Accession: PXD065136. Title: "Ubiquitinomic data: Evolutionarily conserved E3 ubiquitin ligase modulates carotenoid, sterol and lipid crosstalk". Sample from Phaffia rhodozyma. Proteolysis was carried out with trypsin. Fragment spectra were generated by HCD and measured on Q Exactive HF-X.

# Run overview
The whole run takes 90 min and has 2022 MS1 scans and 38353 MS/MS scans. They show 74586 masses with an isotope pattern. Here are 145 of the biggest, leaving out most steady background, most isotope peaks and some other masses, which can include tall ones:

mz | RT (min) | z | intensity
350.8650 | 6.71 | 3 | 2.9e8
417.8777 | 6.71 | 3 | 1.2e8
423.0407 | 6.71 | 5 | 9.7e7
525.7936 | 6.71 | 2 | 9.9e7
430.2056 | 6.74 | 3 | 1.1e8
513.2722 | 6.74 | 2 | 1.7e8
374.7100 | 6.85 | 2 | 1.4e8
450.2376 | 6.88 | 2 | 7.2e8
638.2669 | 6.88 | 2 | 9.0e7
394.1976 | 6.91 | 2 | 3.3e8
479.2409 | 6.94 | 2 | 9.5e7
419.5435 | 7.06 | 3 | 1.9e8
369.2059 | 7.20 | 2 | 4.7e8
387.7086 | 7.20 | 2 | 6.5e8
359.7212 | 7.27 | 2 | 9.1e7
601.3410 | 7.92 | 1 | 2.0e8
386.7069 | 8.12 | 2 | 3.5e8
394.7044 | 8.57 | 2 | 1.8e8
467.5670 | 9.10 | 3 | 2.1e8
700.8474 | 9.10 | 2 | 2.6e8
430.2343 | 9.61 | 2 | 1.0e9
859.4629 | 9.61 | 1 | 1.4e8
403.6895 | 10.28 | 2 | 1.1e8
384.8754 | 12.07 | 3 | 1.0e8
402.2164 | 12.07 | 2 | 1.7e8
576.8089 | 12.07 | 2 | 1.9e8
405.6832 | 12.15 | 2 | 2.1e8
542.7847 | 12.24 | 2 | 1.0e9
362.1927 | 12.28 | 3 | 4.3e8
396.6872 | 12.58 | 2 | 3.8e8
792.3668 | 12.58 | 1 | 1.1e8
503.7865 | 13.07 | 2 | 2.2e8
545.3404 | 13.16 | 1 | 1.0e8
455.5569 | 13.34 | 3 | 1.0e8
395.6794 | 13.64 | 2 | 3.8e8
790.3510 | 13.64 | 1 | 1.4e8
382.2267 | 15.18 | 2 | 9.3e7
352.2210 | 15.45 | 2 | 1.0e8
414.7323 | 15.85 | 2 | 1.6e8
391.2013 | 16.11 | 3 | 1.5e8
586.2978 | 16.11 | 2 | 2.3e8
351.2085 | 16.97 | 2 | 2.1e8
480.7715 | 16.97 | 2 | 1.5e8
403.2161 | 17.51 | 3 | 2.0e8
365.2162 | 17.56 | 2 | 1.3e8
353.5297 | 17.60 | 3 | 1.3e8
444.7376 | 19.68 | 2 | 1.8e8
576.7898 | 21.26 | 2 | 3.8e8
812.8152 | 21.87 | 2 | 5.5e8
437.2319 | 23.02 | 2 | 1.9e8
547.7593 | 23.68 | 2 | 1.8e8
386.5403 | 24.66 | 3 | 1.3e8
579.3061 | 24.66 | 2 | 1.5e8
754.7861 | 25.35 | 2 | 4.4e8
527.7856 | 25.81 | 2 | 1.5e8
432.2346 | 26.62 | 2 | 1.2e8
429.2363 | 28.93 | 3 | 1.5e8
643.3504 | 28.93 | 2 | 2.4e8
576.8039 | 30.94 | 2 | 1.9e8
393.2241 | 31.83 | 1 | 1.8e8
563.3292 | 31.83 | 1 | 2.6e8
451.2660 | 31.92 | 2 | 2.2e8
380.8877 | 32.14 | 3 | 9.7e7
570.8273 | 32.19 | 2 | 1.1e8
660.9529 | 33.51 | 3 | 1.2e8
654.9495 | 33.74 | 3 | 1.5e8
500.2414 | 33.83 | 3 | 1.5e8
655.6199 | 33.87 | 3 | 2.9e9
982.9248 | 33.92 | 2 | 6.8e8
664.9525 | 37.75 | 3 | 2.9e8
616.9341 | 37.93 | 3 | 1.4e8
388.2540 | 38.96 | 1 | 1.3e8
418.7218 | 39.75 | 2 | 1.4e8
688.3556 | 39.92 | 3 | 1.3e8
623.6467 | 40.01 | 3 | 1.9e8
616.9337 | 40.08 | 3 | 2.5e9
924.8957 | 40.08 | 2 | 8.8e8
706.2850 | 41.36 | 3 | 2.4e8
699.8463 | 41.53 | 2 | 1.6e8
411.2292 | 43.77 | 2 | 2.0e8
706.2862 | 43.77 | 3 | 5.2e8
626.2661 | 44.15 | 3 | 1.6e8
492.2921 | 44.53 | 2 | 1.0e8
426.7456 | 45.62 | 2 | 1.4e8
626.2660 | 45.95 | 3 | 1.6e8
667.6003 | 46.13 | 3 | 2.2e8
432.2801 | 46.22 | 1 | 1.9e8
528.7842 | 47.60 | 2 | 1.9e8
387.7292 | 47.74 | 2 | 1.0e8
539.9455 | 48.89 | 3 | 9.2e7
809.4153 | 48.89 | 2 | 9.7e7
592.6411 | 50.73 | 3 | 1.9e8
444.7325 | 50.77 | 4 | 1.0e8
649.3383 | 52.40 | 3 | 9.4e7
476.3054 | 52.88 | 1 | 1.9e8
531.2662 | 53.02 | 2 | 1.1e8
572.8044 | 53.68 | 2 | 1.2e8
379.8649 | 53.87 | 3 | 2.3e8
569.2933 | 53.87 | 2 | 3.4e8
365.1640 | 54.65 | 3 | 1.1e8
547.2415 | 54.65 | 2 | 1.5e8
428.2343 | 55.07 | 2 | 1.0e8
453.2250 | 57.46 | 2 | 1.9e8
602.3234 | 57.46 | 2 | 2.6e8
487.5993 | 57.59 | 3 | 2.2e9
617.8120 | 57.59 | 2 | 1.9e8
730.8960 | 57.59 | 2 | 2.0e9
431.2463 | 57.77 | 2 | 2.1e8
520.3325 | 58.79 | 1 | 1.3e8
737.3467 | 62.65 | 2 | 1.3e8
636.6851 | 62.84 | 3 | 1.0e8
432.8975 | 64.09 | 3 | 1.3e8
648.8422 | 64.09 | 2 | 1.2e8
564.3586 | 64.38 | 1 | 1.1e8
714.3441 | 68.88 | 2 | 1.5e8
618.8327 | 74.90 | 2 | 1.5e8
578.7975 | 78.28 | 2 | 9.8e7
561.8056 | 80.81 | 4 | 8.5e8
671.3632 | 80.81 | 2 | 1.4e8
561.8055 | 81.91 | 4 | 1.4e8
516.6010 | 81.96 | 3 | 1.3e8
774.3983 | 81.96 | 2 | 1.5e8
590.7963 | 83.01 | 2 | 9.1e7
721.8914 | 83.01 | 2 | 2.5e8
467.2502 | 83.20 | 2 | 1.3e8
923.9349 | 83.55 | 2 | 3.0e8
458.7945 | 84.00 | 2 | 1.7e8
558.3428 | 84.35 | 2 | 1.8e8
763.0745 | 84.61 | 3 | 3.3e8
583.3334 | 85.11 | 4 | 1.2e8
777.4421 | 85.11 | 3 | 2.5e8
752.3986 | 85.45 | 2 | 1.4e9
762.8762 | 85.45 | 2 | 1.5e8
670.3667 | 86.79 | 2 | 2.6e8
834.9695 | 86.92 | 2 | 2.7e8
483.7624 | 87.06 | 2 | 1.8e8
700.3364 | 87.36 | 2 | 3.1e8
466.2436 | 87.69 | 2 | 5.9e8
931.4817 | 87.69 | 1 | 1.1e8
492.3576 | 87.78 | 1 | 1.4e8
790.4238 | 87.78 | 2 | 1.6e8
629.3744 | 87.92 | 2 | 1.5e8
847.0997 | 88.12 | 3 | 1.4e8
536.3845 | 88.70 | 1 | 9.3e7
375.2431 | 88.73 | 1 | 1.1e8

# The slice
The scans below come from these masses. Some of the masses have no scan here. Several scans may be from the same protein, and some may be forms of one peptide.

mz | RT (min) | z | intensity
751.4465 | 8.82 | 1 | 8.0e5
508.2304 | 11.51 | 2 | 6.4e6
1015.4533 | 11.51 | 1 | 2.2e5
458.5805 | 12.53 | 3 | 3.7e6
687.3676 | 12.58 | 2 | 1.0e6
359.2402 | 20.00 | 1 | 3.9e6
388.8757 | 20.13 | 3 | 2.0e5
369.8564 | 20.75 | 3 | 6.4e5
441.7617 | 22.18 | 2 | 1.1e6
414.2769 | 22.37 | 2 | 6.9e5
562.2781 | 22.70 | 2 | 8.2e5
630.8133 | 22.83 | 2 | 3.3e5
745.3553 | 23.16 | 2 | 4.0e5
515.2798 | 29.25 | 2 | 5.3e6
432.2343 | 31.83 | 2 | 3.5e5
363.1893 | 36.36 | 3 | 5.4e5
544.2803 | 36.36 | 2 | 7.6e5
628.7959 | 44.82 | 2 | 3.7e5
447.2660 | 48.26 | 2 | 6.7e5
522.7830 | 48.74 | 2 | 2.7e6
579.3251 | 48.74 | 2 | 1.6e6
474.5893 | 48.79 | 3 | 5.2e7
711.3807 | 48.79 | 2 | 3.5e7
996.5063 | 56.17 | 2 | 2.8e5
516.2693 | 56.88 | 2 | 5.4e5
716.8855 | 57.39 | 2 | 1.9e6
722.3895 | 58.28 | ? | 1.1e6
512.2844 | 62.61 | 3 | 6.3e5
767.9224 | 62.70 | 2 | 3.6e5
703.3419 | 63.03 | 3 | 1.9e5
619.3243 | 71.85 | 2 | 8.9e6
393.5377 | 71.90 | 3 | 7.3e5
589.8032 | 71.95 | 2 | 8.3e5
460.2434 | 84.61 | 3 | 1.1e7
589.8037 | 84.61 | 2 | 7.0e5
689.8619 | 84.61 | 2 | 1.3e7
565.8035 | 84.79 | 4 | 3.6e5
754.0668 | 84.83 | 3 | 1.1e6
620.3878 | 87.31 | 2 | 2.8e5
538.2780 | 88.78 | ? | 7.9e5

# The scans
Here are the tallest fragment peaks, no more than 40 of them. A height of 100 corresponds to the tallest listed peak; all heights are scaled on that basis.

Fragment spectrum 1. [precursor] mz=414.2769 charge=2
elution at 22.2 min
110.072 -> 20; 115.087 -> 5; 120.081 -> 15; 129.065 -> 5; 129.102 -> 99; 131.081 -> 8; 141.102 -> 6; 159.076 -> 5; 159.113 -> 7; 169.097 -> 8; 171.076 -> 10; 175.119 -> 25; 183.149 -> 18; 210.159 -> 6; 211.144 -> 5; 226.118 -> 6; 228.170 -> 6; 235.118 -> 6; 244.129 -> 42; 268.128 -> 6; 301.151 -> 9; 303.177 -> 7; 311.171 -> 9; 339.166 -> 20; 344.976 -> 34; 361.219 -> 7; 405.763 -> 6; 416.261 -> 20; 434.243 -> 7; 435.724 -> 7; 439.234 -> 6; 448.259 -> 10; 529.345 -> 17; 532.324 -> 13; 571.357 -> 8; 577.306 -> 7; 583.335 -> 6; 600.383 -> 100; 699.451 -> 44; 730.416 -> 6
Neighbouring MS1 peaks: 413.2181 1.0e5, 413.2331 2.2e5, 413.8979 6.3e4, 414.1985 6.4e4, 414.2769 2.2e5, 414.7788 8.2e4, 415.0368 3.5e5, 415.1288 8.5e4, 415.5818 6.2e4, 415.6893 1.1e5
Interpreted peaks: 175.119 y(1), 303.177 y(3), 416.261 y(4), 529.345 y(5), 600.383 y(6), 699.451 y(7), 228.170 b(2), 210.159 b(2)-H2O, 211.144 b(2)-NH3, 405.763 prec-NH3++
Peptide candidates:
- KVAIIGAR (0.99)

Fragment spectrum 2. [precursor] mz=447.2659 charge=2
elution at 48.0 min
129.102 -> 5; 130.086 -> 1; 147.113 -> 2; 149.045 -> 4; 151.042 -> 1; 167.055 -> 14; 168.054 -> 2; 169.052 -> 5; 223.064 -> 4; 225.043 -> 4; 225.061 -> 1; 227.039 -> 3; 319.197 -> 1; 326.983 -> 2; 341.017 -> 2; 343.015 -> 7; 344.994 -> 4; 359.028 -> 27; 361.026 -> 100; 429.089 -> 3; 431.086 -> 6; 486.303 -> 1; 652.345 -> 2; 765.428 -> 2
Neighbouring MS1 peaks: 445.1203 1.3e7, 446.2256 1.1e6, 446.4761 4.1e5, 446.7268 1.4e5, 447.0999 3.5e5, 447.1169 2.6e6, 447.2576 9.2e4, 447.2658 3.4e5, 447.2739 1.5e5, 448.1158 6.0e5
Interpreted peaks: 147.113 y(1), 319.197 y(3), 652.345 y(5), 765.428 y(6), 129.102 y(1)-H2O, 130.086 y(1)-NH3
Peptide candidates:
- KLFWTAK (0.90)

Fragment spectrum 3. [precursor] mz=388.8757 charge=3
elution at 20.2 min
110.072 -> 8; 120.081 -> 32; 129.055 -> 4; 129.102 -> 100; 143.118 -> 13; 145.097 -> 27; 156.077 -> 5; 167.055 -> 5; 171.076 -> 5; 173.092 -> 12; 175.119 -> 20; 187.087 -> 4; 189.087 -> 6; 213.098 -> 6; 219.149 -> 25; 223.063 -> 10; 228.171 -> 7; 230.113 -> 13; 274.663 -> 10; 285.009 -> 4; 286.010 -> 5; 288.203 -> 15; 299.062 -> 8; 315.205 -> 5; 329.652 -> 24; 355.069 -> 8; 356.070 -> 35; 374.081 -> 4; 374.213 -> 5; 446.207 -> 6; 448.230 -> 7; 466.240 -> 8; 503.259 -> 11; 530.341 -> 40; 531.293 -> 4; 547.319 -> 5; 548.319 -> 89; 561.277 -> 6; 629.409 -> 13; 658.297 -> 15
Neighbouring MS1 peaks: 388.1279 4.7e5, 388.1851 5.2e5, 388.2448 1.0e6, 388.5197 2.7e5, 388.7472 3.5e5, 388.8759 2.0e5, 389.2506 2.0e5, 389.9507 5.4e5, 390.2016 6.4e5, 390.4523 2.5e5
Interpreted peaks: 175.119 y(1), 374.213 y(3), 503.259 y(4), 466.240 b(4), 448.230 b(4)-H2O, 110.072 imm. H
Peptide candidates:
- HNLTPVEAQR (0.90)

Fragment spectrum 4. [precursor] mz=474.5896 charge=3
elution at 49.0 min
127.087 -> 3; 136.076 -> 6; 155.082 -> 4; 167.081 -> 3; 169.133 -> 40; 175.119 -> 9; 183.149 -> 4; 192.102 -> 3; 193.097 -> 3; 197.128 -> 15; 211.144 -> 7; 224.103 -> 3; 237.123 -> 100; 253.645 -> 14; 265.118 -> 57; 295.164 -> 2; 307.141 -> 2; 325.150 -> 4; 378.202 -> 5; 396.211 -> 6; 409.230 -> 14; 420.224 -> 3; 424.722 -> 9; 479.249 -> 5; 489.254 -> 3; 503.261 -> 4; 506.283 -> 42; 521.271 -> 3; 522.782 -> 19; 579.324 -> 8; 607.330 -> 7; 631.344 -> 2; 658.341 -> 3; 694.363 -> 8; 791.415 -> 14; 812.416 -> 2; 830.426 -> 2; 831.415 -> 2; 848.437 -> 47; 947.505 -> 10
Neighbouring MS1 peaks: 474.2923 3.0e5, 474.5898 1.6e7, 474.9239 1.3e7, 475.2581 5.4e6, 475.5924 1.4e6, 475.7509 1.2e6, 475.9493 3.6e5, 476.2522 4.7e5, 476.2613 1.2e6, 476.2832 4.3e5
Interpreted peaks: 175.119 y(1), 409.230 y(3), 506.283 y(4), 253.645 y(4)++, 607.330 y(5), 694.363 y(6), 791.415 y(7), 396.211 y(7)++, 848.437 y(8), 424.722 y(8)++, 947.505 y(9), 522.782 y(10)++, 579.324 y(11)++, 265.118 b(2), 378.202 b(3), 631.344 b(6), 489.254 y(4)-NH3, 295.164 y(5)-H2O++, 830.426 y(8)-H2O, 831.415 y(8)-NH3, 237.123 a(2), 127.087 internal GP-CO, 155.082 internal GP, 169.133 internal PV-CO, 183.149 internal LP-CO, 197.128 internal PV, 211.144 internal LP, 136.076 imm. Y
Peptide candidates:
- TYLPVGPSTPPHR (0.99)

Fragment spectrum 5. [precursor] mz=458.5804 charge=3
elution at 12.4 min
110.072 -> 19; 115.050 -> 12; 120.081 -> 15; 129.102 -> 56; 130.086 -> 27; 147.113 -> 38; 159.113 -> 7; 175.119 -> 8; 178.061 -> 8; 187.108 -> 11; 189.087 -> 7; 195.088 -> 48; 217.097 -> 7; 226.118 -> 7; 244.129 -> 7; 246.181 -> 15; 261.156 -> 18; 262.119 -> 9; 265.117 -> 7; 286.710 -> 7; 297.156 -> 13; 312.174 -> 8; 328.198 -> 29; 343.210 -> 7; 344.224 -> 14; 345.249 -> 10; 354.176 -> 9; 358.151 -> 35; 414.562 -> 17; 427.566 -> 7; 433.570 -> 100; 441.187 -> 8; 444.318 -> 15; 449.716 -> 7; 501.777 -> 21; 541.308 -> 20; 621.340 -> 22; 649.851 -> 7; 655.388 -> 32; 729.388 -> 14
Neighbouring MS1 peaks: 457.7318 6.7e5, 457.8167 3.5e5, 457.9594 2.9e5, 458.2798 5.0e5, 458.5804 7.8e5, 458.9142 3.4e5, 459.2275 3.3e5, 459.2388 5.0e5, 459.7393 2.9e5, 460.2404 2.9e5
Interpreted peaks: 147.113 y(1), 246.181 y(2), 345.249 y(3), 444.318 y(4), 286.710 y(5)++, 344.224 y(6)++, 501.777 y(9)++, 129.102 y(1)-H2O, 130.086 y(1)-NH3, 354.176 b(2)-H2O
Peptide candidates:
- EK(gg)GEEDKVVVK (0.98)

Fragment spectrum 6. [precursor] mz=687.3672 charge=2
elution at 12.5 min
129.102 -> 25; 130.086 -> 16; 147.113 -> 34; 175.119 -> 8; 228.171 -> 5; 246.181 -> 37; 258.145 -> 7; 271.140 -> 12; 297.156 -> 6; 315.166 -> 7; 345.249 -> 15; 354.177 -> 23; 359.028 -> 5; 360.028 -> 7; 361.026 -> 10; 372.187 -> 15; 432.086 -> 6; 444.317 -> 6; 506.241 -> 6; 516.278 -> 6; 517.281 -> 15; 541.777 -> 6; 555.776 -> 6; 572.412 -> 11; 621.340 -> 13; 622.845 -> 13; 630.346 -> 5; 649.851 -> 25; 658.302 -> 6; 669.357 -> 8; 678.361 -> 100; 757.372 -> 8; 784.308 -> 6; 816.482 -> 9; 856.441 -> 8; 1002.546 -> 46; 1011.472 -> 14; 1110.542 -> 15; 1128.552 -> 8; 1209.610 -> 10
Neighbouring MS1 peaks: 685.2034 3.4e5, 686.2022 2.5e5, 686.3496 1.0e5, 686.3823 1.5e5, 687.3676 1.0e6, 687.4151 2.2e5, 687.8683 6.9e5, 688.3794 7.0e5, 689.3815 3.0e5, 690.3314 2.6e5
The same neutral mass as scan 5, in a different charge state and at about the same time. Shared peaks include scan 5's y(1), y(2), y(3) and y(4).
Interpreted peaks: 147.113 y(1), 246.181 y(2), 345.249 y(3), 444.317 y(4), 572.412 y(5), 816.482 y(7), 1002.546 y(9), 622.845 y(10)++, 372.187 b(2), 1128.552 b(9), 129.102 y(1)-H2O, 130.086 y(1)-NH3, 228.171 y(2)-H2O, 354.177 b(2)-H2O, 784.308 b(6)-H2O, 1011.472 b(8)-H2O, 506.241 b(8)-H2O++, 1110.542 b(9)-H2O, 555.776 b(9)-H2O++, 1209.610 b(10)-H2O, 678.361 prec-H2O++
Peptide candidates:
- EK(gg)GEEDKVVVK (0.99)

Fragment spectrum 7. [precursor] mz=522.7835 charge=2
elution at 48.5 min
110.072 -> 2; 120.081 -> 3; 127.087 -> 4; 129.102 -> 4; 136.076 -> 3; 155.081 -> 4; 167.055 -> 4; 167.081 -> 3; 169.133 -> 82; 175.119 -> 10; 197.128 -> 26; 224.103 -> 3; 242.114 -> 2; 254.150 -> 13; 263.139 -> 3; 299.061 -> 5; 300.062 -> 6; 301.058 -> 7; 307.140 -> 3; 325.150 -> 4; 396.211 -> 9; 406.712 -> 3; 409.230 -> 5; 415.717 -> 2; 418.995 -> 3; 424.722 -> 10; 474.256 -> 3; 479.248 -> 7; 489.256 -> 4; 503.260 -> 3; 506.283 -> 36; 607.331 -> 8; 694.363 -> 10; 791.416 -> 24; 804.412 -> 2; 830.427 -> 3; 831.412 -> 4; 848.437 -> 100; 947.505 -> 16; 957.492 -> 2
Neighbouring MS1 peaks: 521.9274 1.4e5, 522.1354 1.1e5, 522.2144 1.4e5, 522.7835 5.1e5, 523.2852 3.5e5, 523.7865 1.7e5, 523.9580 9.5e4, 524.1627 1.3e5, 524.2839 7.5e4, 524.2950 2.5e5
Relative to scan 4, this peptide measures about 377.19 Da lighter. The peaks in common include that scan's y(4), y(5), y(6), y(7), y(7)++, y(8), y(8)++ and y(9). Moved by the same mass: scan 4's b(6) to 254.150 (b(3) here).
Interpreted peaks: 175.119 y(1), 409.230 y(3), 506.283 y(4), 607.331 y(5), 694.363 y(6), 791.416 y(7), 396.211 y(7)++, 848.437 y(8), 424.722 y(8)++, 947.505 y(9), 474.256 y(9)++, 197.128 b(2), 254.150 b(3), 489.256 y(4)-NH3, 830.427 y(8)-H2O, 831.412 y(8)-NH3, 415.717 y(8)-H2O++, 169.133 a(2), 127.087 internal GP-CO, 155.081 internal GP, 224.103 internal GPS-H2O, 242.114 internal GPS, 110.072 imm. H
Peptide candidates:
- PVGPSTPPHR (0.99)

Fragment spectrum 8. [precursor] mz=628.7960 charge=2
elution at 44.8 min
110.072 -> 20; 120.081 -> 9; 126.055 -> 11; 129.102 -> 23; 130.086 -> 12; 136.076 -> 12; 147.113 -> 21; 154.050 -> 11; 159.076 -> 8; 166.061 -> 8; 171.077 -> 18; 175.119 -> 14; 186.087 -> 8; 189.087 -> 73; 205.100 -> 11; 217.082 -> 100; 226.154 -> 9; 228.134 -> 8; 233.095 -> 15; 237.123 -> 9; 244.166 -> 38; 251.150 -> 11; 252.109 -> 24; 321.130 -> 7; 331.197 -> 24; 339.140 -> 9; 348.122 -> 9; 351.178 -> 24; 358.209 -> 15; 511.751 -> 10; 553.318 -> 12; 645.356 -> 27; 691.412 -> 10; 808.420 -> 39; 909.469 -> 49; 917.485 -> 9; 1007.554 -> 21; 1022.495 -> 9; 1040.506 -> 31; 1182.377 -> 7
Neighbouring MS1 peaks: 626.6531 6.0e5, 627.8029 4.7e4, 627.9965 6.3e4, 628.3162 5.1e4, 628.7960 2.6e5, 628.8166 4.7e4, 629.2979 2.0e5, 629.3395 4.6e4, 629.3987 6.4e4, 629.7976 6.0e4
Interpreted peaks: 147.113 y(1), 244.166 y(2), 331.197 y(3), 645.356 y(6), 808.420 y(7), 909.469 y(8), 1040.506 y(9), 217.082 b(2), 348.122 b(3), 129.102 y(1)-H2O, 130.086 y(1)-NH3, 226.154 y(2)-H2O, 1022.495 y(9)-H2O, 511.751 y(9)-H2O++, 189.087 a(2), 205.100 internal MT-CO, 228.134 internal NL, 233.095 internal MT, 136.076 imm. Y
Peptide candidates:
- SEMTYSNLSPK (0.99)

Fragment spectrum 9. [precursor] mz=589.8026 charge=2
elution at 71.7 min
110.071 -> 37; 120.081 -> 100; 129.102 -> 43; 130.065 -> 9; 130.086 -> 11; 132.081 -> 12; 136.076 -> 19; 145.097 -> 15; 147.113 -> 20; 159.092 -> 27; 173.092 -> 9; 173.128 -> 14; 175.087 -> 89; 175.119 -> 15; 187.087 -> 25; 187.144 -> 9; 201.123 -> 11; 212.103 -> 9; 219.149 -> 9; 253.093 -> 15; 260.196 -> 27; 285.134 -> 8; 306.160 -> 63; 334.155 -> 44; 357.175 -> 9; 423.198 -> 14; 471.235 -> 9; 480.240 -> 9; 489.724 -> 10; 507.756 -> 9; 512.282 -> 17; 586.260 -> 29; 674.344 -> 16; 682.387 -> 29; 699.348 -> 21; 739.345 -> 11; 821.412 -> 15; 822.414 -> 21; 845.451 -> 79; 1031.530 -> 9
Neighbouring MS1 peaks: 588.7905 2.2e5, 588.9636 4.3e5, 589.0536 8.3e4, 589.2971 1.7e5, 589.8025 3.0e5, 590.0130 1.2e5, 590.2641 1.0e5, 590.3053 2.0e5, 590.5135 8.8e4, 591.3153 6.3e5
Interpreted peaks: 147.113 y(1), 260.196 y(2), 512.282 y(4), 682.387 y(6), 845.451 y(7), 1031.530 y(8), 334.155 b(2), 129.102 y(1)-H2O, 130.086 y(1)-NH3, 507.756 y(8)-NH3++, 306.160 a(2), 253.093 internal HD, 423.198 internal GIHD, 471.235 internal YGIH, 110.071 imm. H, 120.081 imm. F, 136.076 imm. Y, 159.092 imm. W
Peptide candidates:
- FWYGIHDIK (0.99)

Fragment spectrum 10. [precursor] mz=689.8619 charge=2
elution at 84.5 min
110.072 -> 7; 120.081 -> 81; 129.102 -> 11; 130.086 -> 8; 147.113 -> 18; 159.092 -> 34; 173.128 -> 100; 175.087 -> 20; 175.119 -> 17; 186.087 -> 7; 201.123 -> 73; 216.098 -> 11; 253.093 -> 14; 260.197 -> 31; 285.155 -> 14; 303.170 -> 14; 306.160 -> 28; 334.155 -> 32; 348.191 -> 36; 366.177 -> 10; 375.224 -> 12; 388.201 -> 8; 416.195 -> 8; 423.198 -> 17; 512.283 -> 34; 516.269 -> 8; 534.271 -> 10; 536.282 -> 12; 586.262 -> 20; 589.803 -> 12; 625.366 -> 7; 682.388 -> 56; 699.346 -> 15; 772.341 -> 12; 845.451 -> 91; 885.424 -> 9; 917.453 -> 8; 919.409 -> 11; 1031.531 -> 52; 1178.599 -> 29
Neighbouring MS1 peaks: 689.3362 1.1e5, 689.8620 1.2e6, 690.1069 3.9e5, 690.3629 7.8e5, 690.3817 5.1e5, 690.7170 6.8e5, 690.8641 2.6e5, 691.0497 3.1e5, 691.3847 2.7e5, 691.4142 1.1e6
Against scan 9, this peptide measures about 200.12 Da heavier. Recurring here: scan 9's y(1), y(2), y(4), y(6), y(7) and y(8). Moved by the same mass: that scan's b(2) to 534.271 (b(4) here).
Interpreted peaks: 147.113 y(1), 260.197 y(2), 375.224 y(3), 512.283 y(4), 625.366 y(5), 682.388 y(6), 845.451 y(7), 1031.531 y(8), 516.269 y(8)++, 1178.599 y(9), 589.803 y(9)++, 201.123 b(2), 348.191 b(3), 534.271 b(4), 129.102 y(1)-H2O, 130.086 y(1)-NH3, 173.128 a(2), 253.093 internal HD, 306.160 internal FW-CO, 334.155 internal FW, 366.177 internal IHD, 423.198 internal GIHD, 110.072 imm. H, 120.081 imm. F, 159.092 imm. W
Peptide candidates:
- SLFWYGIHDIK (0.99)

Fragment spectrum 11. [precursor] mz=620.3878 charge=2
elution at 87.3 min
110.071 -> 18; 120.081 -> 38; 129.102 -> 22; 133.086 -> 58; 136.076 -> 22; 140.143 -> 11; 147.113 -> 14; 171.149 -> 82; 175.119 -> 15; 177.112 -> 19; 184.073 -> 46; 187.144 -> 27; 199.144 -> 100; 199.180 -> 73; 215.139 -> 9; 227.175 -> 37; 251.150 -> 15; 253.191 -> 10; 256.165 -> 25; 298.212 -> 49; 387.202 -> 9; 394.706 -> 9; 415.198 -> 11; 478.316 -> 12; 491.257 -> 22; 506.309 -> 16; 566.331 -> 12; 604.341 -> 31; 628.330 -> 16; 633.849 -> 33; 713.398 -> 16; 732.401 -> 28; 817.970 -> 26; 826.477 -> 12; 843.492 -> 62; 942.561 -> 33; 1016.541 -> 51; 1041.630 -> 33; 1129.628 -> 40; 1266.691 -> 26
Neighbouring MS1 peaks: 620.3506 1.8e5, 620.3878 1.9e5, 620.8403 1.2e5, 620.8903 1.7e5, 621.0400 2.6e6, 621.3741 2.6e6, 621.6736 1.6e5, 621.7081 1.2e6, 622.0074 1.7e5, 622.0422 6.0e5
Interpreted peaks: 147.113 y(1), 843.492 y(8), 942.561 y(9), 1041.630 y(10), 199.144 b(2), 298.212 b(3), 129.102 y(1)-H2O, 171.149 a(2), 256.165 internal VVG
Peptide candidates:
- VVVVGALDNLLK (0.90)

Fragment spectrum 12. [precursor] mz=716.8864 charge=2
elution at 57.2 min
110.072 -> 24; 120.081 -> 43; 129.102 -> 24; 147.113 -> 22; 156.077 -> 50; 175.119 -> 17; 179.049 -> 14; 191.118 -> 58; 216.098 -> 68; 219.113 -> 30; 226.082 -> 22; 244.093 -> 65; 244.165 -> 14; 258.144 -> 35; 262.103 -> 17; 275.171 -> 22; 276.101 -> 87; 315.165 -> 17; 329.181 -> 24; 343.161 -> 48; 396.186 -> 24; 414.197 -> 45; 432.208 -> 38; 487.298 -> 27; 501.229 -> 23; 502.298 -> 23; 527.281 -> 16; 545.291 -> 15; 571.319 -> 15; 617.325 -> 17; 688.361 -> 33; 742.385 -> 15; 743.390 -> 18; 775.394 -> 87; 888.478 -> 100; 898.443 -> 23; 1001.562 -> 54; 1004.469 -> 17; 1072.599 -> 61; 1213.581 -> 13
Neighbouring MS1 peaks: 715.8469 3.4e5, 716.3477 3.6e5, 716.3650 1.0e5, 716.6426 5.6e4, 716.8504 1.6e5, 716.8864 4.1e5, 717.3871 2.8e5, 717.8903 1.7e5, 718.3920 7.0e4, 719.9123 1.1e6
Interpreted peaks: 147.113 y(1), 275.171 y(2), 502.298 y(4), 617.325 y(5), 688.361 y(6), 775.394 y(7), 888.478 y(8), 1001.562 y(9), 1072.599 y(10), 262.103 b(3), 432.208 b(5), 545.291 b(6), 129.102 y(1)-H2O, 258.144 y(2)-NH3, 244.093 b(3)-H2O, 343.161 b(4)-H2O, 414.197 b(5)-H2O, 527.281 b(6)-H2O
Peptide candidates:
- SSSVAIISADNIQK (0.99)

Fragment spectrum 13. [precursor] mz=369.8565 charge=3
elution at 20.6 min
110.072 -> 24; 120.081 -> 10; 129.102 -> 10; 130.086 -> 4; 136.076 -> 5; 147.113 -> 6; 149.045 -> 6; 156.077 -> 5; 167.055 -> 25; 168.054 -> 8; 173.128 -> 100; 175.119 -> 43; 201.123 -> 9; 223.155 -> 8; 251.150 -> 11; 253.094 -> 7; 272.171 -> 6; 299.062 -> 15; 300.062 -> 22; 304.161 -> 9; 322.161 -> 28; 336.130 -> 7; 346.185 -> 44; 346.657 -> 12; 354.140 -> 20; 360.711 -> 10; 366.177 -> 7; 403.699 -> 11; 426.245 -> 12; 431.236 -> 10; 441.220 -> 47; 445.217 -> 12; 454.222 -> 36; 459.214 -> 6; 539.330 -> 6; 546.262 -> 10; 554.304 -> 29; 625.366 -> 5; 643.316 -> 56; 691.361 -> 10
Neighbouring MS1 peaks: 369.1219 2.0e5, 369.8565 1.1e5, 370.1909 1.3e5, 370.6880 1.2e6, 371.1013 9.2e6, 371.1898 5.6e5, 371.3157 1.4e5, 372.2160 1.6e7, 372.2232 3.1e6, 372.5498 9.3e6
Interpreted peaks: 175.119 y(1), 304.161 y(2), 441.220 y(3), 554.304 y(4), 691.361 y(5), 346.185 y(5)++, 403.699 y(6)++, 454.222 y(7)++, 201.123 b(2), 445.217 y(7)-H2O++, 173.128 a(2), 223.155 internal HI-CO, 251.150 internal HI, 253.094 internal DH, 336.130 internal TDH-H2O, 354.140 internal TDH, 366.177 internal DHI, 110.072 imm. H
Peptide candidates:
- SLTDHIHER (0.99)

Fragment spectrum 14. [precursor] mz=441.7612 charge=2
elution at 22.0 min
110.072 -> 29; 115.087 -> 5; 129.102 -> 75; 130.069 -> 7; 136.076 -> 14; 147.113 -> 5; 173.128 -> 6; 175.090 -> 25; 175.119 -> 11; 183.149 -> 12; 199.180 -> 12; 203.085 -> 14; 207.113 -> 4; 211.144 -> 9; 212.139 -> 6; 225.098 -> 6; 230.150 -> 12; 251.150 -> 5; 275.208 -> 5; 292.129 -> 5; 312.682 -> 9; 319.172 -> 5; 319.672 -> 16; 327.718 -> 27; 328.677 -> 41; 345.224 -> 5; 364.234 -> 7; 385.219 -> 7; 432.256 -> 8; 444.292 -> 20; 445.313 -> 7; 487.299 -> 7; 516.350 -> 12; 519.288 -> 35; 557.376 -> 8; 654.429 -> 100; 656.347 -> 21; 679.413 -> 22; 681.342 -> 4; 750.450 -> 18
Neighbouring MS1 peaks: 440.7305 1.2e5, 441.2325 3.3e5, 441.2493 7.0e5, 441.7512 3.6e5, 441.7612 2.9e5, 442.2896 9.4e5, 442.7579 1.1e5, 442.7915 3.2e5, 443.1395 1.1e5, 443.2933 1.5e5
Interpreted peaks: 175.119 y(1), 319.172 y(3), 432.256 y(4), 519.288 y(5), 656.347 y(6), 328.677 y(6)++, 385.219 y(7)++, 364.234 b(3), 319.672 y(6)-H2O++, 199.180 a(2), 110.072 imm. H
Peptide candidates:
- LLHSLGSR (0.99)
Probable second peptide in the scan: MAYAGLKK (2+, m/z 441.25): 147.113 y(1), 203.085 b(2), 275.208 y(2), 445.313 y(4), 516.350 y(5), 679.413 y(6), 750.450 y(7)

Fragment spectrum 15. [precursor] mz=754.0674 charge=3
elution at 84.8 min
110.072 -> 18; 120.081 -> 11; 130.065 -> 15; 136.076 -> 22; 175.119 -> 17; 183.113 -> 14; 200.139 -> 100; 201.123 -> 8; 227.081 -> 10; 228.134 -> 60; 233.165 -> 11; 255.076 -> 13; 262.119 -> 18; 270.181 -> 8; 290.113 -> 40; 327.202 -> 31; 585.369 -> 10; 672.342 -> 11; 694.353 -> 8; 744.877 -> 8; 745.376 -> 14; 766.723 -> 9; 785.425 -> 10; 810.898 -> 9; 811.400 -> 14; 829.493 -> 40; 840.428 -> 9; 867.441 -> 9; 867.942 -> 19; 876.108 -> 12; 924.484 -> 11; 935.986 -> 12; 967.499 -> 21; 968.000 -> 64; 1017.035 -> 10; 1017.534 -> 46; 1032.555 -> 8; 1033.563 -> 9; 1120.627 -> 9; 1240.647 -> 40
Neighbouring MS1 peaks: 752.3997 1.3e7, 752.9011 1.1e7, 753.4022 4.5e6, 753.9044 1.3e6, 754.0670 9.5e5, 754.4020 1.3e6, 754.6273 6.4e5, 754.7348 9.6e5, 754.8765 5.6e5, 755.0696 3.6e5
Interpreted peaks: 175.119 y(1), 672.342 y(6), 785.425 y(7), 1240.647 y(11), 810.898 y(14)++, 867.441 y(15)++, 967.499 y(17)++, 1017.035 y(18)++, 228.134 b(2), 327.202 b(3), 744.877 y(13)-NH3++, 200.139 a(2), 183.113 internal SL-H2O, 201.123 internal SL, 110.072 imm. H, 745.376 y(13)-NH3++ 13C, 811.400 y(14)++ 13C
Peptide candidates:
- NLVSLIDQHPNMILSHVSSR (0.90)

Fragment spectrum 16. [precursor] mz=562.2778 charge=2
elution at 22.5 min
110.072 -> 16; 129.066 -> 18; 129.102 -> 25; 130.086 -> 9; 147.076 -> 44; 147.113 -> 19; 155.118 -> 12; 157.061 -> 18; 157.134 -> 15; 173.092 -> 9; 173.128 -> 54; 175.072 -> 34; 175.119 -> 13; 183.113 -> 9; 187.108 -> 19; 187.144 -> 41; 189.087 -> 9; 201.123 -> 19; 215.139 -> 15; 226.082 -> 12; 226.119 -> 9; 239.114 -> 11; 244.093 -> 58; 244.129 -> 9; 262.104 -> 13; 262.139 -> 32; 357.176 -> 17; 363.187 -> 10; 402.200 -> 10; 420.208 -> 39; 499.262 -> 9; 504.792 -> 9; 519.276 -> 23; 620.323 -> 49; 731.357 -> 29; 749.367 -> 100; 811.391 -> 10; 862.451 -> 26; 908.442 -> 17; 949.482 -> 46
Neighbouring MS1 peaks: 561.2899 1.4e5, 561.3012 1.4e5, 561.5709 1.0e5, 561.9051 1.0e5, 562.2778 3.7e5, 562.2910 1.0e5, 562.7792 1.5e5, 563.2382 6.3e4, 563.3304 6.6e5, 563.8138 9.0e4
Interpreted peaks: 147.113 y(1), 262.139 y(2), 363.187 y(3), 420.208 y(4), 519.276 y(5), 620.323 y(6), 749.367 y(7), 862.451 y(8), 949.482 y(9), 175.072 b(2), 262.104 b(3), 129.102 y(1)-H2O, 130.086 y(1)-NH3, 244.129 y(2)-H2O, 402.200 y(4)-H2O, 731.357 y(7)-H2O, 157.061 b(2)-H2O, 244.093 b(3)-H2O, 357.176 b(4)-H2O, 147.076 a(2), 173.128 internal SI-CO, 183.113 internal SI-H2O, 201.123 internal SI
Peptide candidates:
- SSSIETVGTDK (0.99)

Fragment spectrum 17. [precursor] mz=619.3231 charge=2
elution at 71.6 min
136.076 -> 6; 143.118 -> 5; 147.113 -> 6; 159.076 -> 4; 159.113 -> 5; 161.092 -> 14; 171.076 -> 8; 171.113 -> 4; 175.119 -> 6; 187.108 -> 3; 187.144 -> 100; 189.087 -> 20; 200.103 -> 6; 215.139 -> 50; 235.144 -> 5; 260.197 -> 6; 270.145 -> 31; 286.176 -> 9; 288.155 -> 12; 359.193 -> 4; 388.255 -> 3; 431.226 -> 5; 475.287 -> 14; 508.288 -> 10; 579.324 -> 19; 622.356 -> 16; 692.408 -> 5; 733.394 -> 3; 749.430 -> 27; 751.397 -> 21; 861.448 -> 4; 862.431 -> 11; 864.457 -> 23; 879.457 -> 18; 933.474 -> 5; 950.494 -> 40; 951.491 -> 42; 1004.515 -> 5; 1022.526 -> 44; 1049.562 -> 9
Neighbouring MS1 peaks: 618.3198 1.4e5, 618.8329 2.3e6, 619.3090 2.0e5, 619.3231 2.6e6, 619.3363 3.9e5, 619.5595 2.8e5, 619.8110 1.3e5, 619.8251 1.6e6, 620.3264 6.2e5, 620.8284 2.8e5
Interpreted peaks: 147.113 y(1), 260.197 y(2), 388.255 y(3), 475.287 y(4), 622.356 y(5), 751.397 y(6), 879.457 y(7), 950.494 y(8), 1049.562 y(9), 189.087 b(2), 288.155 b(3), 359.193 b(4), 733.394 y(6)-H2O, 861.448 y(7)-H2O, 862.431 y(7)-NH3, 431.226 y(7)-H2O++, 933.474 y(8)-NH3, 171.076 b(2)-H2O, 270.145 b(3)-H2O, 161.092 a(2)
Peptide candidates:
- TSVAQEFSQLK (0.99)
Probable second peptide in the scan: TLASDGIAGLYR (2+, m/z 618.83): 175.119 y(1), 215.139 b(2), 286.176 b(3), 508.288 y(4), 579.324 y(5), 692.408 y(6), 749.430 y(7), 864.457 y(8), 951.491 y(9), 1022.526 y(10)

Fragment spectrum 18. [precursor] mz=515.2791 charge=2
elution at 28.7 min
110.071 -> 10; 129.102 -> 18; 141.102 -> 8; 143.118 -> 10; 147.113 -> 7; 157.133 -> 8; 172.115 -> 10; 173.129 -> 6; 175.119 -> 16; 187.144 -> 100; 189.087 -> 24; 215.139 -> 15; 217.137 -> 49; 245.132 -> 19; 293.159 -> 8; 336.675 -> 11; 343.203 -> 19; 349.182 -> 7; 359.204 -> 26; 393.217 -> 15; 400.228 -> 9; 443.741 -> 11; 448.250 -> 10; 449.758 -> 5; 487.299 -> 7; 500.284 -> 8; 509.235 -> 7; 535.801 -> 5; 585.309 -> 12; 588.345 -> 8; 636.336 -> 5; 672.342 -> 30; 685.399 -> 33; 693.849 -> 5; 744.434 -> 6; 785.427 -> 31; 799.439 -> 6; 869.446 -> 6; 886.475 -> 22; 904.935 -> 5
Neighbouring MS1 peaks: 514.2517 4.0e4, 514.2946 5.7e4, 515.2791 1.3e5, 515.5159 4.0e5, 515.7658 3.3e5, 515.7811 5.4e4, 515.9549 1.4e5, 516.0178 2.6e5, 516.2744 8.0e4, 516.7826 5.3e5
Relative to scan 15, the neutral mass is about 1230.64 Da lighter. Recurring here: scan 15's y(1), y(6) and y(7).
Interpreted peaks: 175.119 y(1), 349.182 y(3), 448.250 y(4), 585.309 y(5), 293.159 y(5)++, 672.342 y(6), 336.675 y(6)++, 785.427 y(7), 393.217 y(7)++, 449.758 y(8)++, 245.132 b(2), 217.137 a(2), 110.071 imm. H
Peptide candidates:
- MILSHVSSR (0.99)

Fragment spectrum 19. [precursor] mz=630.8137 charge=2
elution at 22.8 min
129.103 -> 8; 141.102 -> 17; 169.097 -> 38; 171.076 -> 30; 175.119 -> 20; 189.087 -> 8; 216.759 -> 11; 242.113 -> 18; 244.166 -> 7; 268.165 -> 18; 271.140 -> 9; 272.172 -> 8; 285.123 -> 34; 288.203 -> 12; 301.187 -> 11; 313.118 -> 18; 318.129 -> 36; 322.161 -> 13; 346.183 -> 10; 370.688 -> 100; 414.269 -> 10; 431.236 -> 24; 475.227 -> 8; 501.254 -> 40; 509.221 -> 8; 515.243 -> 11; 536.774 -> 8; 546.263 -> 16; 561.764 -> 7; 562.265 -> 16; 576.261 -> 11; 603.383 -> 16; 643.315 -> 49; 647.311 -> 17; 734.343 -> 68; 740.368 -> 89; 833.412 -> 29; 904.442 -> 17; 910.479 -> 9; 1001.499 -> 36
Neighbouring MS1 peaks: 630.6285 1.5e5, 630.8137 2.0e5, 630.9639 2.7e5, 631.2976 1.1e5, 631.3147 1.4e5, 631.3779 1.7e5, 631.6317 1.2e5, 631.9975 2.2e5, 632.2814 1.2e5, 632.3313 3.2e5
Interpreted peaks: 175.119 y(1), 346.183 y(4), 475.227 y(5), 546.263 y(6), 647.311 y(7), 734.343 y(8), 833.412 y(9), 904.442 y(10), 1001.499 y(11), 501.254 y(11)++, 536.774 y(12)++, 189.087 b(2), 171.076 b(2)-H2O, 242.113 b(3)-H2O, 268.165 internal PAV
Peptide candidates:
- TSAPAVSTAEGGGR (0.99)

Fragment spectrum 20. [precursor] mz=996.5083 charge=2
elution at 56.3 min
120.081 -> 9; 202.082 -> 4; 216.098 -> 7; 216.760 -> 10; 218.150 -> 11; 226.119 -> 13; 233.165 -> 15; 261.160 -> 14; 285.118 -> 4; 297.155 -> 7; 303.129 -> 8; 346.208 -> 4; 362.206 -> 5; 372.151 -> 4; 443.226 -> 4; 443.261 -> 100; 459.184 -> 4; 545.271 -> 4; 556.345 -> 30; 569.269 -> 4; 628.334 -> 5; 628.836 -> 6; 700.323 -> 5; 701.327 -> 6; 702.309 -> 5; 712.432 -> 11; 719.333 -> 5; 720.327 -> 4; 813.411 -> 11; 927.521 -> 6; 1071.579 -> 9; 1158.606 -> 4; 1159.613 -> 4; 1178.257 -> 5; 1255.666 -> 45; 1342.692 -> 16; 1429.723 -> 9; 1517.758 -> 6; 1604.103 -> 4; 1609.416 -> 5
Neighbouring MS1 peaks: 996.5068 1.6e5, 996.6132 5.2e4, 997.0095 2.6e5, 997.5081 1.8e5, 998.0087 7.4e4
Interpreted peaks: 218.150 y(2), 346.208 y(3), 443.261 y(4), 556.345 y(5), 712.432 y(7), 927.521 y(9), 1071.579 y(11), 1158.606 y(12), 1255.666 y(13), 628.334 y(13)++, 1342.692 y(14), 1429.723 y(15), 261.160 b(2), 362.206 b(3), 545.271 b(5)-H2O, 719.333 b(7)-H2O, 233.165 a(2), 202.082 internal NS, 216.098 internal TN, 226.119 internal PQ, 285.118 internal TNS-H2O, 297.155 internal PQA, 303.129 internal TNS, 120.081 imm. F, 628.836 y(13)++ 13C, 1159.613 y(12) 13C
Peptide candidates:
- IFTNSSSPSGSSQGVLPQAK (0.99)

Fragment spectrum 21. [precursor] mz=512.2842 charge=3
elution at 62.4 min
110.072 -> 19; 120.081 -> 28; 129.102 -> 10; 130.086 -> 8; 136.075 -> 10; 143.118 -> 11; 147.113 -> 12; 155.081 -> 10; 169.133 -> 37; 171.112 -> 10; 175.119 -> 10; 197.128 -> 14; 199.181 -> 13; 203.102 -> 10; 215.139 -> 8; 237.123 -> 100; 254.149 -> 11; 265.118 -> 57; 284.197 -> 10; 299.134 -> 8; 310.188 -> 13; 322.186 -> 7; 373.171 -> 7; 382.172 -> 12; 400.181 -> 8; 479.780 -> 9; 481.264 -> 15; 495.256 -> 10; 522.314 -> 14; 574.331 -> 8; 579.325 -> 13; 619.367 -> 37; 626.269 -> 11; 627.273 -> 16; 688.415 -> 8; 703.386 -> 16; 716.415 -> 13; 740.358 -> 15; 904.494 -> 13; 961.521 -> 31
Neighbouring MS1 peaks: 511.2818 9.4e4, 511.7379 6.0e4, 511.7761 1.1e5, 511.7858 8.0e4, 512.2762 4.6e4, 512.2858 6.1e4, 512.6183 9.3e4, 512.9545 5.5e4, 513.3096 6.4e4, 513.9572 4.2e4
Against scan 4, the neutral mass is about 113.08 Da heavier. Shared peaks include that scan's b(2). Shifted by that mass, divided by the ion's charge: that scan's y(3) to 522.314 (y(4) here), y(4) to 619.367 (y(5) here), y(4)++ to 310.188 (y(5)++ here), y(7) to 904.494 (y(8) here), y(8) to 961.521 (y(9) here).
Interpreted peaks: 522.314 y(4), 619.367 y(5), 310.188 y(5)++, 904.494 y(8), 961.521 y(9), 481.264 y(9)++, 579.325 y(11)++, 265.118 b(2), 703.386 y(6)-NH3, 237.123 a(2), 155.081 internal GP, 169.133 internal PV-CO, 197.128 internal PV, 254.149 internal PVG, 110.072 imm. H, 136.075 imm. Y
Peptide candidates:
- TYLPVGPSTPPHRL (0.90)

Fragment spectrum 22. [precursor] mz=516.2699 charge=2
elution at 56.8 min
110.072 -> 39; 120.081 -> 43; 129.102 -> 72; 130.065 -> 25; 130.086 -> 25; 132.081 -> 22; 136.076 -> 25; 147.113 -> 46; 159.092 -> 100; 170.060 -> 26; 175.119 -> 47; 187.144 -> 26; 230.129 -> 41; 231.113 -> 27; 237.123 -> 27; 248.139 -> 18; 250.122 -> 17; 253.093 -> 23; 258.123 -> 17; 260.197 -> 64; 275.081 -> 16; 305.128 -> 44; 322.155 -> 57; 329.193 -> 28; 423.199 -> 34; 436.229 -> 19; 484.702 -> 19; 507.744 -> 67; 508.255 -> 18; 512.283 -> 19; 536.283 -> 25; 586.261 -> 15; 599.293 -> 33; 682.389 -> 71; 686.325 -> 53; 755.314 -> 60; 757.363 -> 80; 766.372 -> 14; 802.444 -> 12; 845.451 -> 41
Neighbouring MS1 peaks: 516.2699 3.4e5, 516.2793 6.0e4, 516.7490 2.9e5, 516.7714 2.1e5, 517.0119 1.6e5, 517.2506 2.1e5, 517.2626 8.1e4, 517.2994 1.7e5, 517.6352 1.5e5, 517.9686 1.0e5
Against scan 9, the neutral mass is about 147.07 Da lighter. The peaks in common include scan 9's y(1), y(2), y(4), y(6) and y(7).
Interpreted peaks: 147.113 y(1), 260.197 y(2), 512.283 y(4), 682.389 y(6), 845.451 y(7), 129.102 y(1)-H2O, 130.086 y(1)-NH3, 322.155 a(2), 423.199 internal GIHD, 110.072 imm. H, 136.076 imm. Y, 159.092 imm. W
Peptide candidates:
- WYGIHDIK (0.99)

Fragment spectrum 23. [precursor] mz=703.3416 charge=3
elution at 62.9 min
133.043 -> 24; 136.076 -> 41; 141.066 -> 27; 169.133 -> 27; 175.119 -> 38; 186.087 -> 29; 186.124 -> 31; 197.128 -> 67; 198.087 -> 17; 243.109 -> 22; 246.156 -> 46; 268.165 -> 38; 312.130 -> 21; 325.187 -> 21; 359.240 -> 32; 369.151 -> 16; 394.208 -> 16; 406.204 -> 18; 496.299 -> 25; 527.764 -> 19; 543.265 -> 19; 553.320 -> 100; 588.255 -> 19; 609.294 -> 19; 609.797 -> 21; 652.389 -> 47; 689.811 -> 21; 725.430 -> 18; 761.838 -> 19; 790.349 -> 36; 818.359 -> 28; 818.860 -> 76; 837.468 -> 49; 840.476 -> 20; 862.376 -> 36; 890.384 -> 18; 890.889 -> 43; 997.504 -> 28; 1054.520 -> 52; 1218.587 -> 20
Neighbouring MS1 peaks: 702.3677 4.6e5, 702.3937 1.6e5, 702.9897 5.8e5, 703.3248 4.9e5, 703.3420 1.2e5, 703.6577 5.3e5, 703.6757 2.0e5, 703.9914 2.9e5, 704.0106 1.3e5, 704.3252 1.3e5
Interpreted peaks: 175.119 y(1), 406.204 y(4), 543.265 y(5), 997.504 y(10), 186.124 a(2)
Peptide candidates:
- NVEGTHGWVMGGLQVHSSGR (0.60)

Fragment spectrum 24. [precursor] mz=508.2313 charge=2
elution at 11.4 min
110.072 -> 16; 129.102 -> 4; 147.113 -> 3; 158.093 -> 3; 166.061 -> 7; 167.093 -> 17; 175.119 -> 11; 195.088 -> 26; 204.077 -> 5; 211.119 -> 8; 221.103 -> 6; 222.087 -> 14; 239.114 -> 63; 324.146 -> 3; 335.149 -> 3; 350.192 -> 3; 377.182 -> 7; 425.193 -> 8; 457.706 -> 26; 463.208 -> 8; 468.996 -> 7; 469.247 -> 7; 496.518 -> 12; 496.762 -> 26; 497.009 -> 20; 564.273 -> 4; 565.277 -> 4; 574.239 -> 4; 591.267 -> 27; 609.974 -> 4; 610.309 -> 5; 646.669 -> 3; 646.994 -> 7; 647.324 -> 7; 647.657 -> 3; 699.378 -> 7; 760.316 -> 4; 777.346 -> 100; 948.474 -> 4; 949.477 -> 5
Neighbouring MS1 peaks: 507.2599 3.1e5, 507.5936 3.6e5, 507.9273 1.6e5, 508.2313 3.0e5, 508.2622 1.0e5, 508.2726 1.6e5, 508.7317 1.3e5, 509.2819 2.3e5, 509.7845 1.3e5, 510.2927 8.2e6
Interpreted peaks: 175.119 y(1), 335.149 y(2), 463.208 y(3), 591.267 y(4), 777.346 y(5), 457.706 y(6)++, 239.114 b(2), 425.193 b(3), 158.093 y(1)-NH3, 574.239 y(4)-NH3, 760.316 y(5)-NH3, 221.103 b(2)-H2O, 211.119 a(2), 324.146 internal HW, 110.072 imm. H
Peptide candidates:
- THWQQC(cam)R (0.99)

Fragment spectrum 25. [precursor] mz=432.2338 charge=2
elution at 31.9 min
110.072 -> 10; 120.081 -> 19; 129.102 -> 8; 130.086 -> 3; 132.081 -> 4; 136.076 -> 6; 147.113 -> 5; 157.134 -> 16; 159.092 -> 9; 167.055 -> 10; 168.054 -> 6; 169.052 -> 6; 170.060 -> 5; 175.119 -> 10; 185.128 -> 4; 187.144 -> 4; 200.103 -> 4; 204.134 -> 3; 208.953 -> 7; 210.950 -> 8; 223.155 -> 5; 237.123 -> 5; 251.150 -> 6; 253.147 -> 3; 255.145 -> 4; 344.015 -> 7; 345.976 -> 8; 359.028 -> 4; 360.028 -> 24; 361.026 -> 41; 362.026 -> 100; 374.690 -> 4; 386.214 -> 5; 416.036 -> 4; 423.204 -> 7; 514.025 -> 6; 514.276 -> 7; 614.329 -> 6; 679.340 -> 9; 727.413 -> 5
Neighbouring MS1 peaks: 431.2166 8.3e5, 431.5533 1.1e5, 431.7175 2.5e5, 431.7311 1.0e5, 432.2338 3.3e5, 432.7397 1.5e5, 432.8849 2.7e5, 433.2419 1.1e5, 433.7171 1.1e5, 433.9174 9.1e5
Interpreted peaks: 147.113 y(1), 204.134 y(2), 679.340 y(6), 185.128 b(2), 129.102 y(1)-H2O, 130.086 y(1)-NH3, 514.276 b(5)-NH3, 157.134 a(2), 120.081 imm. F
Peptide candidates:
- AIAQFEGK (0.40)

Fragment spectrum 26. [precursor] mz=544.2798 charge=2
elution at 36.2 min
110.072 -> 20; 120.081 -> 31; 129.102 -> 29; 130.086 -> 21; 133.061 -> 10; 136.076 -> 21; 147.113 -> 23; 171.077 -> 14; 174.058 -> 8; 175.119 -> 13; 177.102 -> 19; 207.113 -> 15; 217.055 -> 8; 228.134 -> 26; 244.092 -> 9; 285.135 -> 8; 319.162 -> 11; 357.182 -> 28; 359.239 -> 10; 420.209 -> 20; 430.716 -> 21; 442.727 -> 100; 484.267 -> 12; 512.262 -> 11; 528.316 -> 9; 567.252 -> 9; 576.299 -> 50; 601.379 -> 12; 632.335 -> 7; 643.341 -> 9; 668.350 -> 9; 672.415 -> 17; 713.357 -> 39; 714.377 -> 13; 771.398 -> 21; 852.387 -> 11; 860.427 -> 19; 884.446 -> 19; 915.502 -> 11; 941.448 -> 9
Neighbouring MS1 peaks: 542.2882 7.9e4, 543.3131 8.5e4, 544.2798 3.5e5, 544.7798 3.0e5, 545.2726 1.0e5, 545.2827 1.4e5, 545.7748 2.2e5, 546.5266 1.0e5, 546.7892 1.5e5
Interpreted peaks: 147.113 y(1), 319.162 y(3), 420.209 y(4), 576.299 y(6), 713.357 y(7), 357.182 y(7)++, 860.427 y(8), 430.716 y(8)++, 228.134 b(3), 512.262 b(5), 668.350 b(7), 941.448 b(10), 129.102 y(1)-H2O, 130.086 y(1)-NH3, 484.267 a(5), 285.135 internal FH, 110.072 imm. H, 120.081 imm. F
Peptide candidates:
- GGLFHGVTGDK (0.99)

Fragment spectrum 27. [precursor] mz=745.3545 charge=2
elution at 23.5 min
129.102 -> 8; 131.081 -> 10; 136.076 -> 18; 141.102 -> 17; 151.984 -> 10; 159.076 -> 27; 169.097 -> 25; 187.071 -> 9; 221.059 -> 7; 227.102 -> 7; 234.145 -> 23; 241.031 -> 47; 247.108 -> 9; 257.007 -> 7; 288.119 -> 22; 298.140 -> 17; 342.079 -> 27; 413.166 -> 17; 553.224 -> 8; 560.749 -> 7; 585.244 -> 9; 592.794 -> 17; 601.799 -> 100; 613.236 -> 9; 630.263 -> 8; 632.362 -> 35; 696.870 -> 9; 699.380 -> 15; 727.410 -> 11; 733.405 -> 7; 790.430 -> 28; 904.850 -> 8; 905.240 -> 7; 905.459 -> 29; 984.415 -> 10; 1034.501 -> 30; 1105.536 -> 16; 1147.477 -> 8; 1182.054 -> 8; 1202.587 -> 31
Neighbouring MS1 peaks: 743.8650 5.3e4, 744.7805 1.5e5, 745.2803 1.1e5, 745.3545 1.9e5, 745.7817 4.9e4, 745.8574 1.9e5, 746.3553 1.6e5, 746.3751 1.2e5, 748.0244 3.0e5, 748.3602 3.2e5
Interpreted peaks: 234.145 y(2), 632.362 y(6), 733.405 y(7), 790.430 y(8), 905.459 y(9), 1034.501 y(10), 1105.536 y(11), 1202.587 y(12), 601.799 y(12)++, 159.076 b(2), 288.119 b(3), 129.102 y(1)-H2O, 592.794 y(12)-H2O++, 131.081 a(2), 141.102 internal PA-CO, 169.097 internal PA, 187.071 internal GE, 227.102 internal EP, 298.140 internal EPA, 413.166 internal PAED
Peptide candidates:
- TGEPAEDGTPTTVSK (0.99)

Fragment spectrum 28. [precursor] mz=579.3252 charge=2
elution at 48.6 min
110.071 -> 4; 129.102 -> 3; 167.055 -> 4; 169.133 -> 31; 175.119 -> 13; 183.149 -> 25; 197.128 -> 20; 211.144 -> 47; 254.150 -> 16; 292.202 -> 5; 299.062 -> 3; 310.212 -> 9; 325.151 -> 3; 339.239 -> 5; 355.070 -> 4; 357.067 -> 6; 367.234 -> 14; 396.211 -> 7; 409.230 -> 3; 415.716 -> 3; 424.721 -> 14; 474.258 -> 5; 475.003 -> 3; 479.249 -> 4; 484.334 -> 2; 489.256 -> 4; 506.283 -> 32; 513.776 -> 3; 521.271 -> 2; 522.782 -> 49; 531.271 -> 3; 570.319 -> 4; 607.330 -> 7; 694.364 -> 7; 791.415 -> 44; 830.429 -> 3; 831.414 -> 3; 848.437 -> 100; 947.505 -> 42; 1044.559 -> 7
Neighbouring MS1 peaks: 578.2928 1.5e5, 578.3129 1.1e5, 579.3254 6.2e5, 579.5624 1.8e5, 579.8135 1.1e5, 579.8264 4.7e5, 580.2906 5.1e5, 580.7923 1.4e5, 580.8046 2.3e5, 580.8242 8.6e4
Against scan 7, this peptide measures about 113.08 Da heavier. The two peak together, so the shorter may have broken off the longer in the ion source. Shared peaks include scan 7's y(5), y(6), y(7), y(7)++, y(8), y(8)++, y(9) and y(9)++. Shifted by that mass: scan 7's b(2) to 310.212 (b(3) here), b(3) to 367.234 (b(4) here).
Interpreted peaks: 175.119 y(1), 409.230 y(3), 506.283 y(4), 607.330 y(5), 694.364 y(6), 791.415 y(7), 396.211 y(7)++, 848.437 y(8), 424.721 y(8)++, 947.505 y(9), 474.258 y(9)++, 1044.559 y(10), 522.782 y(10)++, 211.144 b(2), 310.212 b(3), 367.234 b(4), 489.256 y(4)-NH3, 830.429 y(8)-H2O, 831.414 y(8)-NH3, 415.716 y(8)-H2O++, 513.776 y(10)-H2O++, 292.202 b(3)-H2O, 183.149 a(2), 339.239 a(4), 570.319 prec-H2O++, 169.133 internal PV-CO, 197.128 internal PV, 254.150 internal PVG, 110.071 imm. H
Peptide candidates:
- LPVGPSTPPHR (0.99)

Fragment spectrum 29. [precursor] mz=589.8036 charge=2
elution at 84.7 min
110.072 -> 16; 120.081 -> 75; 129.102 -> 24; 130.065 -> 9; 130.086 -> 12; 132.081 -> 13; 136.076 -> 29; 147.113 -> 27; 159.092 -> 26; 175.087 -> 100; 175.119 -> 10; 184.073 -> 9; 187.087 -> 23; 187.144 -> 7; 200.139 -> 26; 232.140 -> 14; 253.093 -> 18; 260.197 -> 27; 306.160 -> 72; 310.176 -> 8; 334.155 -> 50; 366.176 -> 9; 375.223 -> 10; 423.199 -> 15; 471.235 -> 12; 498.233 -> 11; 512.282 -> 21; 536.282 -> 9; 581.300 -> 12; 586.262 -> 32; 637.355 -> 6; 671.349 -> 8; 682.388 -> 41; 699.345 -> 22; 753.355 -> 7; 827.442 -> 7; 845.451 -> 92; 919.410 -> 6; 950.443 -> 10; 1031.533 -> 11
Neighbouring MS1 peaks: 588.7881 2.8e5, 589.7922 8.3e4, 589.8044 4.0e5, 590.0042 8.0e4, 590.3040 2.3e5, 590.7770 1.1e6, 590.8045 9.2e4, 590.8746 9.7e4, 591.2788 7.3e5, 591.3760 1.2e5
The same precursor as scan 9, but 13 min later. The peaks in common include that scan's b(2), y(1), y(2), y(4), y(6), y(7) and y(8).
Interpreted peaks: 147.113 y(1), 260.197 y(2), 375.223 y(3), 512.282 y(4), 682.388 y(6), 845.451 y(7), 1031.533 y(8), 334.155 b(2), 919.410 b(7), 129.102 y(1)-H2O, 130.086 y(1)-NH3, 827.442 y(7)-H2O, 306.160 a(2), 253.093 internal HD, 366.176 internal IHD, 423.199 internal GIHD, 471.235 internal YGIH, 110.072 imm. H, 120.081 imm. F, 136.076 imm. Y, 159.092 imm. W
Peptide candidates:
- FWYGIHDIK (0.99)

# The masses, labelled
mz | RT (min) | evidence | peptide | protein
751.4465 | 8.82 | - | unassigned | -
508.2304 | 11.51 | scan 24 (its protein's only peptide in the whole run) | THWQQC(cam)R | Protein arginine N-methyltransferase CARM1 (A0A0F7ST91) (rests on one peptide)
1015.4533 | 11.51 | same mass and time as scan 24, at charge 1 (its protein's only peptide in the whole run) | THWQQC(cam)R | Protein arginine N-methyltransferase CARM1 (A0A0F7ST91) (rests on one peptide)
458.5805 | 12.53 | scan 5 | EK(gg)GEEDKVVVK | Uncharacterized conserved protein (A0A0F7SM87)
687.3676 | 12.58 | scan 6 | EK(gg)GEEDKVVVK | Uncharacterized conserved protein (A0A0F7SM87)
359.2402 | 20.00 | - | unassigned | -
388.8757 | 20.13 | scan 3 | HNLTPVEAQR | Uncharacterized conserved protein (A0A0F7SM87)
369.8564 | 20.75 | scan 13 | SLTDHIHER | Acetylglutamate kinase arg6 (A0A0F7SRB3)
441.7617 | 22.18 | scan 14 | LLHSLGSR | Acetylglutamate kinase arg6 (A0A0F7SRB3)
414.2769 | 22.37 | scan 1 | KVAIIGAR | Acetylglutamate kinase arg6 (A0A0F7SRB3)
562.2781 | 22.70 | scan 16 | SSSIETVGTDK | Acetylglutamate kinase arg6 (A0A0F7SRB3)
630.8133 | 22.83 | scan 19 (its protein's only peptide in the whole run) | TSAPAVSTAEGGGR | TRAPP II complex, Trs65 (A0A0F7SQZ6) (rests on one peptide)
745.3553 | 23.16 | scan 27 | TGEPAEDGTPTTVSK | Acetylglutamate kinase arg6 (A0A0F7SRB3)
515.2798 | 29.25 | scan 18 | MILSHVSSR | Acetylglutamate kinase arg6 (A0A0F7SRB3)
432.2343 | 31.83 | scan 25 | AIAQFEGK (only a guess) | Acetylglutamate kinase arg6 (A0A0F7SRB3), if the peptide is right
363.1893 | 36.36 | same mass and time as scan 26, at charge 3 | GGLFHGVTGDK | Acetylglutamate kinase arg6 (A0A0F7SRB3)
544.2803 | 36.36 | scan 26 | GGLFHGVTGDK | Acetylglutamate kinase arg6 (A0A0F7SRB3)
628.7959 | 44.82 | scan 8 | SEMTYSNLSPK | Acetylglutamate kinase arg6 (A0A0F7SRB3)
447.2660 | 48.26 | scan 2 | KLFWTAK | Acetylglutamate kinase arg6 (A0A0F7SRB3)
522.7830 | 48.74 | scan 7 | PVGPSTPPHR | Acetylglutamate kinase arg6 (A0A0F7SRB3)
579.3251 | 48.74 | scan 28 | LPVGPSTPPHR | Acetylglutamate kinase arg6 (A0A0F7SRB3)
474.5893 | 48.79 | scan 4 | TYLPVGPSTPPHR | Acetylglutamate kinase arg6 (A0A0F7SRB3)
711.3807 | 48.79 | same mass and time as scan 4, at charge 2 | TYLPVGPSTPPHR | Acetylglutamate kinase arg6 (A0A0F7SRB3)
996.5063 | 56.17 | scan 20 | IFTNSSSPSGSSQGVLPQAK | Acetylglutamate kinase arg6 (A0A0F7SRB3)
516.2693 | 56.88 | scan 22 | WYGIHDIK | Acetylglutamate kinase arg6 (A0A0F7SRB3)
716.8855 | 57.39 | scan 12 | SSSVAIISADNIQK | Acetylglutamate kinase arg6 (A0A0F7SRB3)
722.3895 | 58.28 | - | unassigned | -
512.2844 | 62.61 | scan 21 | TYLPVGPSTPPHRL | Acetylglutamate kinase arg6 (A0A0F7SRB3)
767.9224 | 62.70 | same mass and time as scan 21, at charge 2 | TYLPVGPSTPPHRL | Acetylglutamate kinase arg6 (A0A0F7SRB3)
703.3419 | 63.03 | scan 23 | NVEGTHGWVMGGLQVHSSGR (uncertain) | Acetylglutamate kinase arg6 (A0A0F7SRB3), if the peptide is right
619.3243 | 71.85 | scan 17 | TSVAQEFSQLK | Acetylglutamate kinase arg6 (A0A0F7SRB3)
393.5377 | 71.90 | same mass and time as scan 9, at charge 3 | FWYGIHDIK | Acetylglutamate kinase arg6 (A0A0F7SRB3)
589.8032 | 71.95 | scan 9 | FWYGIHDIK | Acetylglutamate kinase arg6 (A0A0F7SRB3)
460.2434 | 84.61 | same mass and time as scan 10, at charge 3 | SLFWYGIHDIK | Acetylglutamate kinase arg6 (A0A0F7SRB3)
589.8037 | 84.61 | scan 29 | FWYGIHDIK | Acetylglutamate kinase arg6 (A0A0F7SRB3)
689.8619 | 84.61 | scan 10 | SLFWYGIHDIK | Acetylglutamate kinase arg6 (A0A0F7SRB3)
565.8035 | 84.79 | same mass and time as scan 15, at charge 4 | NLVSLIDQHPNMILSHVSSR | Acetylglutamate kinase arg6 (A0A0F7SRB3)
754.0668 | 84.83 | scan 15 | NLVSLIDQHPNMILSHVSSR | Acetylglutamate kinase arg6 (A0A0F7SRB3)
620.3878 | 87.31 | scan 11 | VVVVGALDNLLK | Acetylglutamate kinase arg6 (A0A0F7SRB3)
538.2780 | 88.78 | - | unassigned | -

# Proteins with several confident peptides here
- Scans 1, 2, 4, 7, 8, 9, 10, 11, 12, 13, 14, 15, 16, 17, 18, 20, 21, 22, 26, 27, 28 and 29: 21 peptides of Acetylglutamate kinase arg6 (A0A0F7SRB3, Phaffia rhodozyma). These scans cover residues 89-96, 105-124, 299-309, 349-362, 383-393, 410-420, 476-482, 505-515, 533-546, 574-581, 587-606, 619-629, 745-759, 773-781 and 876-887 of its 911 residues. Scans 23 and 25 may belong here too.
- Scans 3, 5 and 6: 2 peptides of Uncharacterized conserved protein (A0A0F7SM87, Phaffia rhodozyma). These scans cover residues 24-33 and 217-227 of its 242 residues.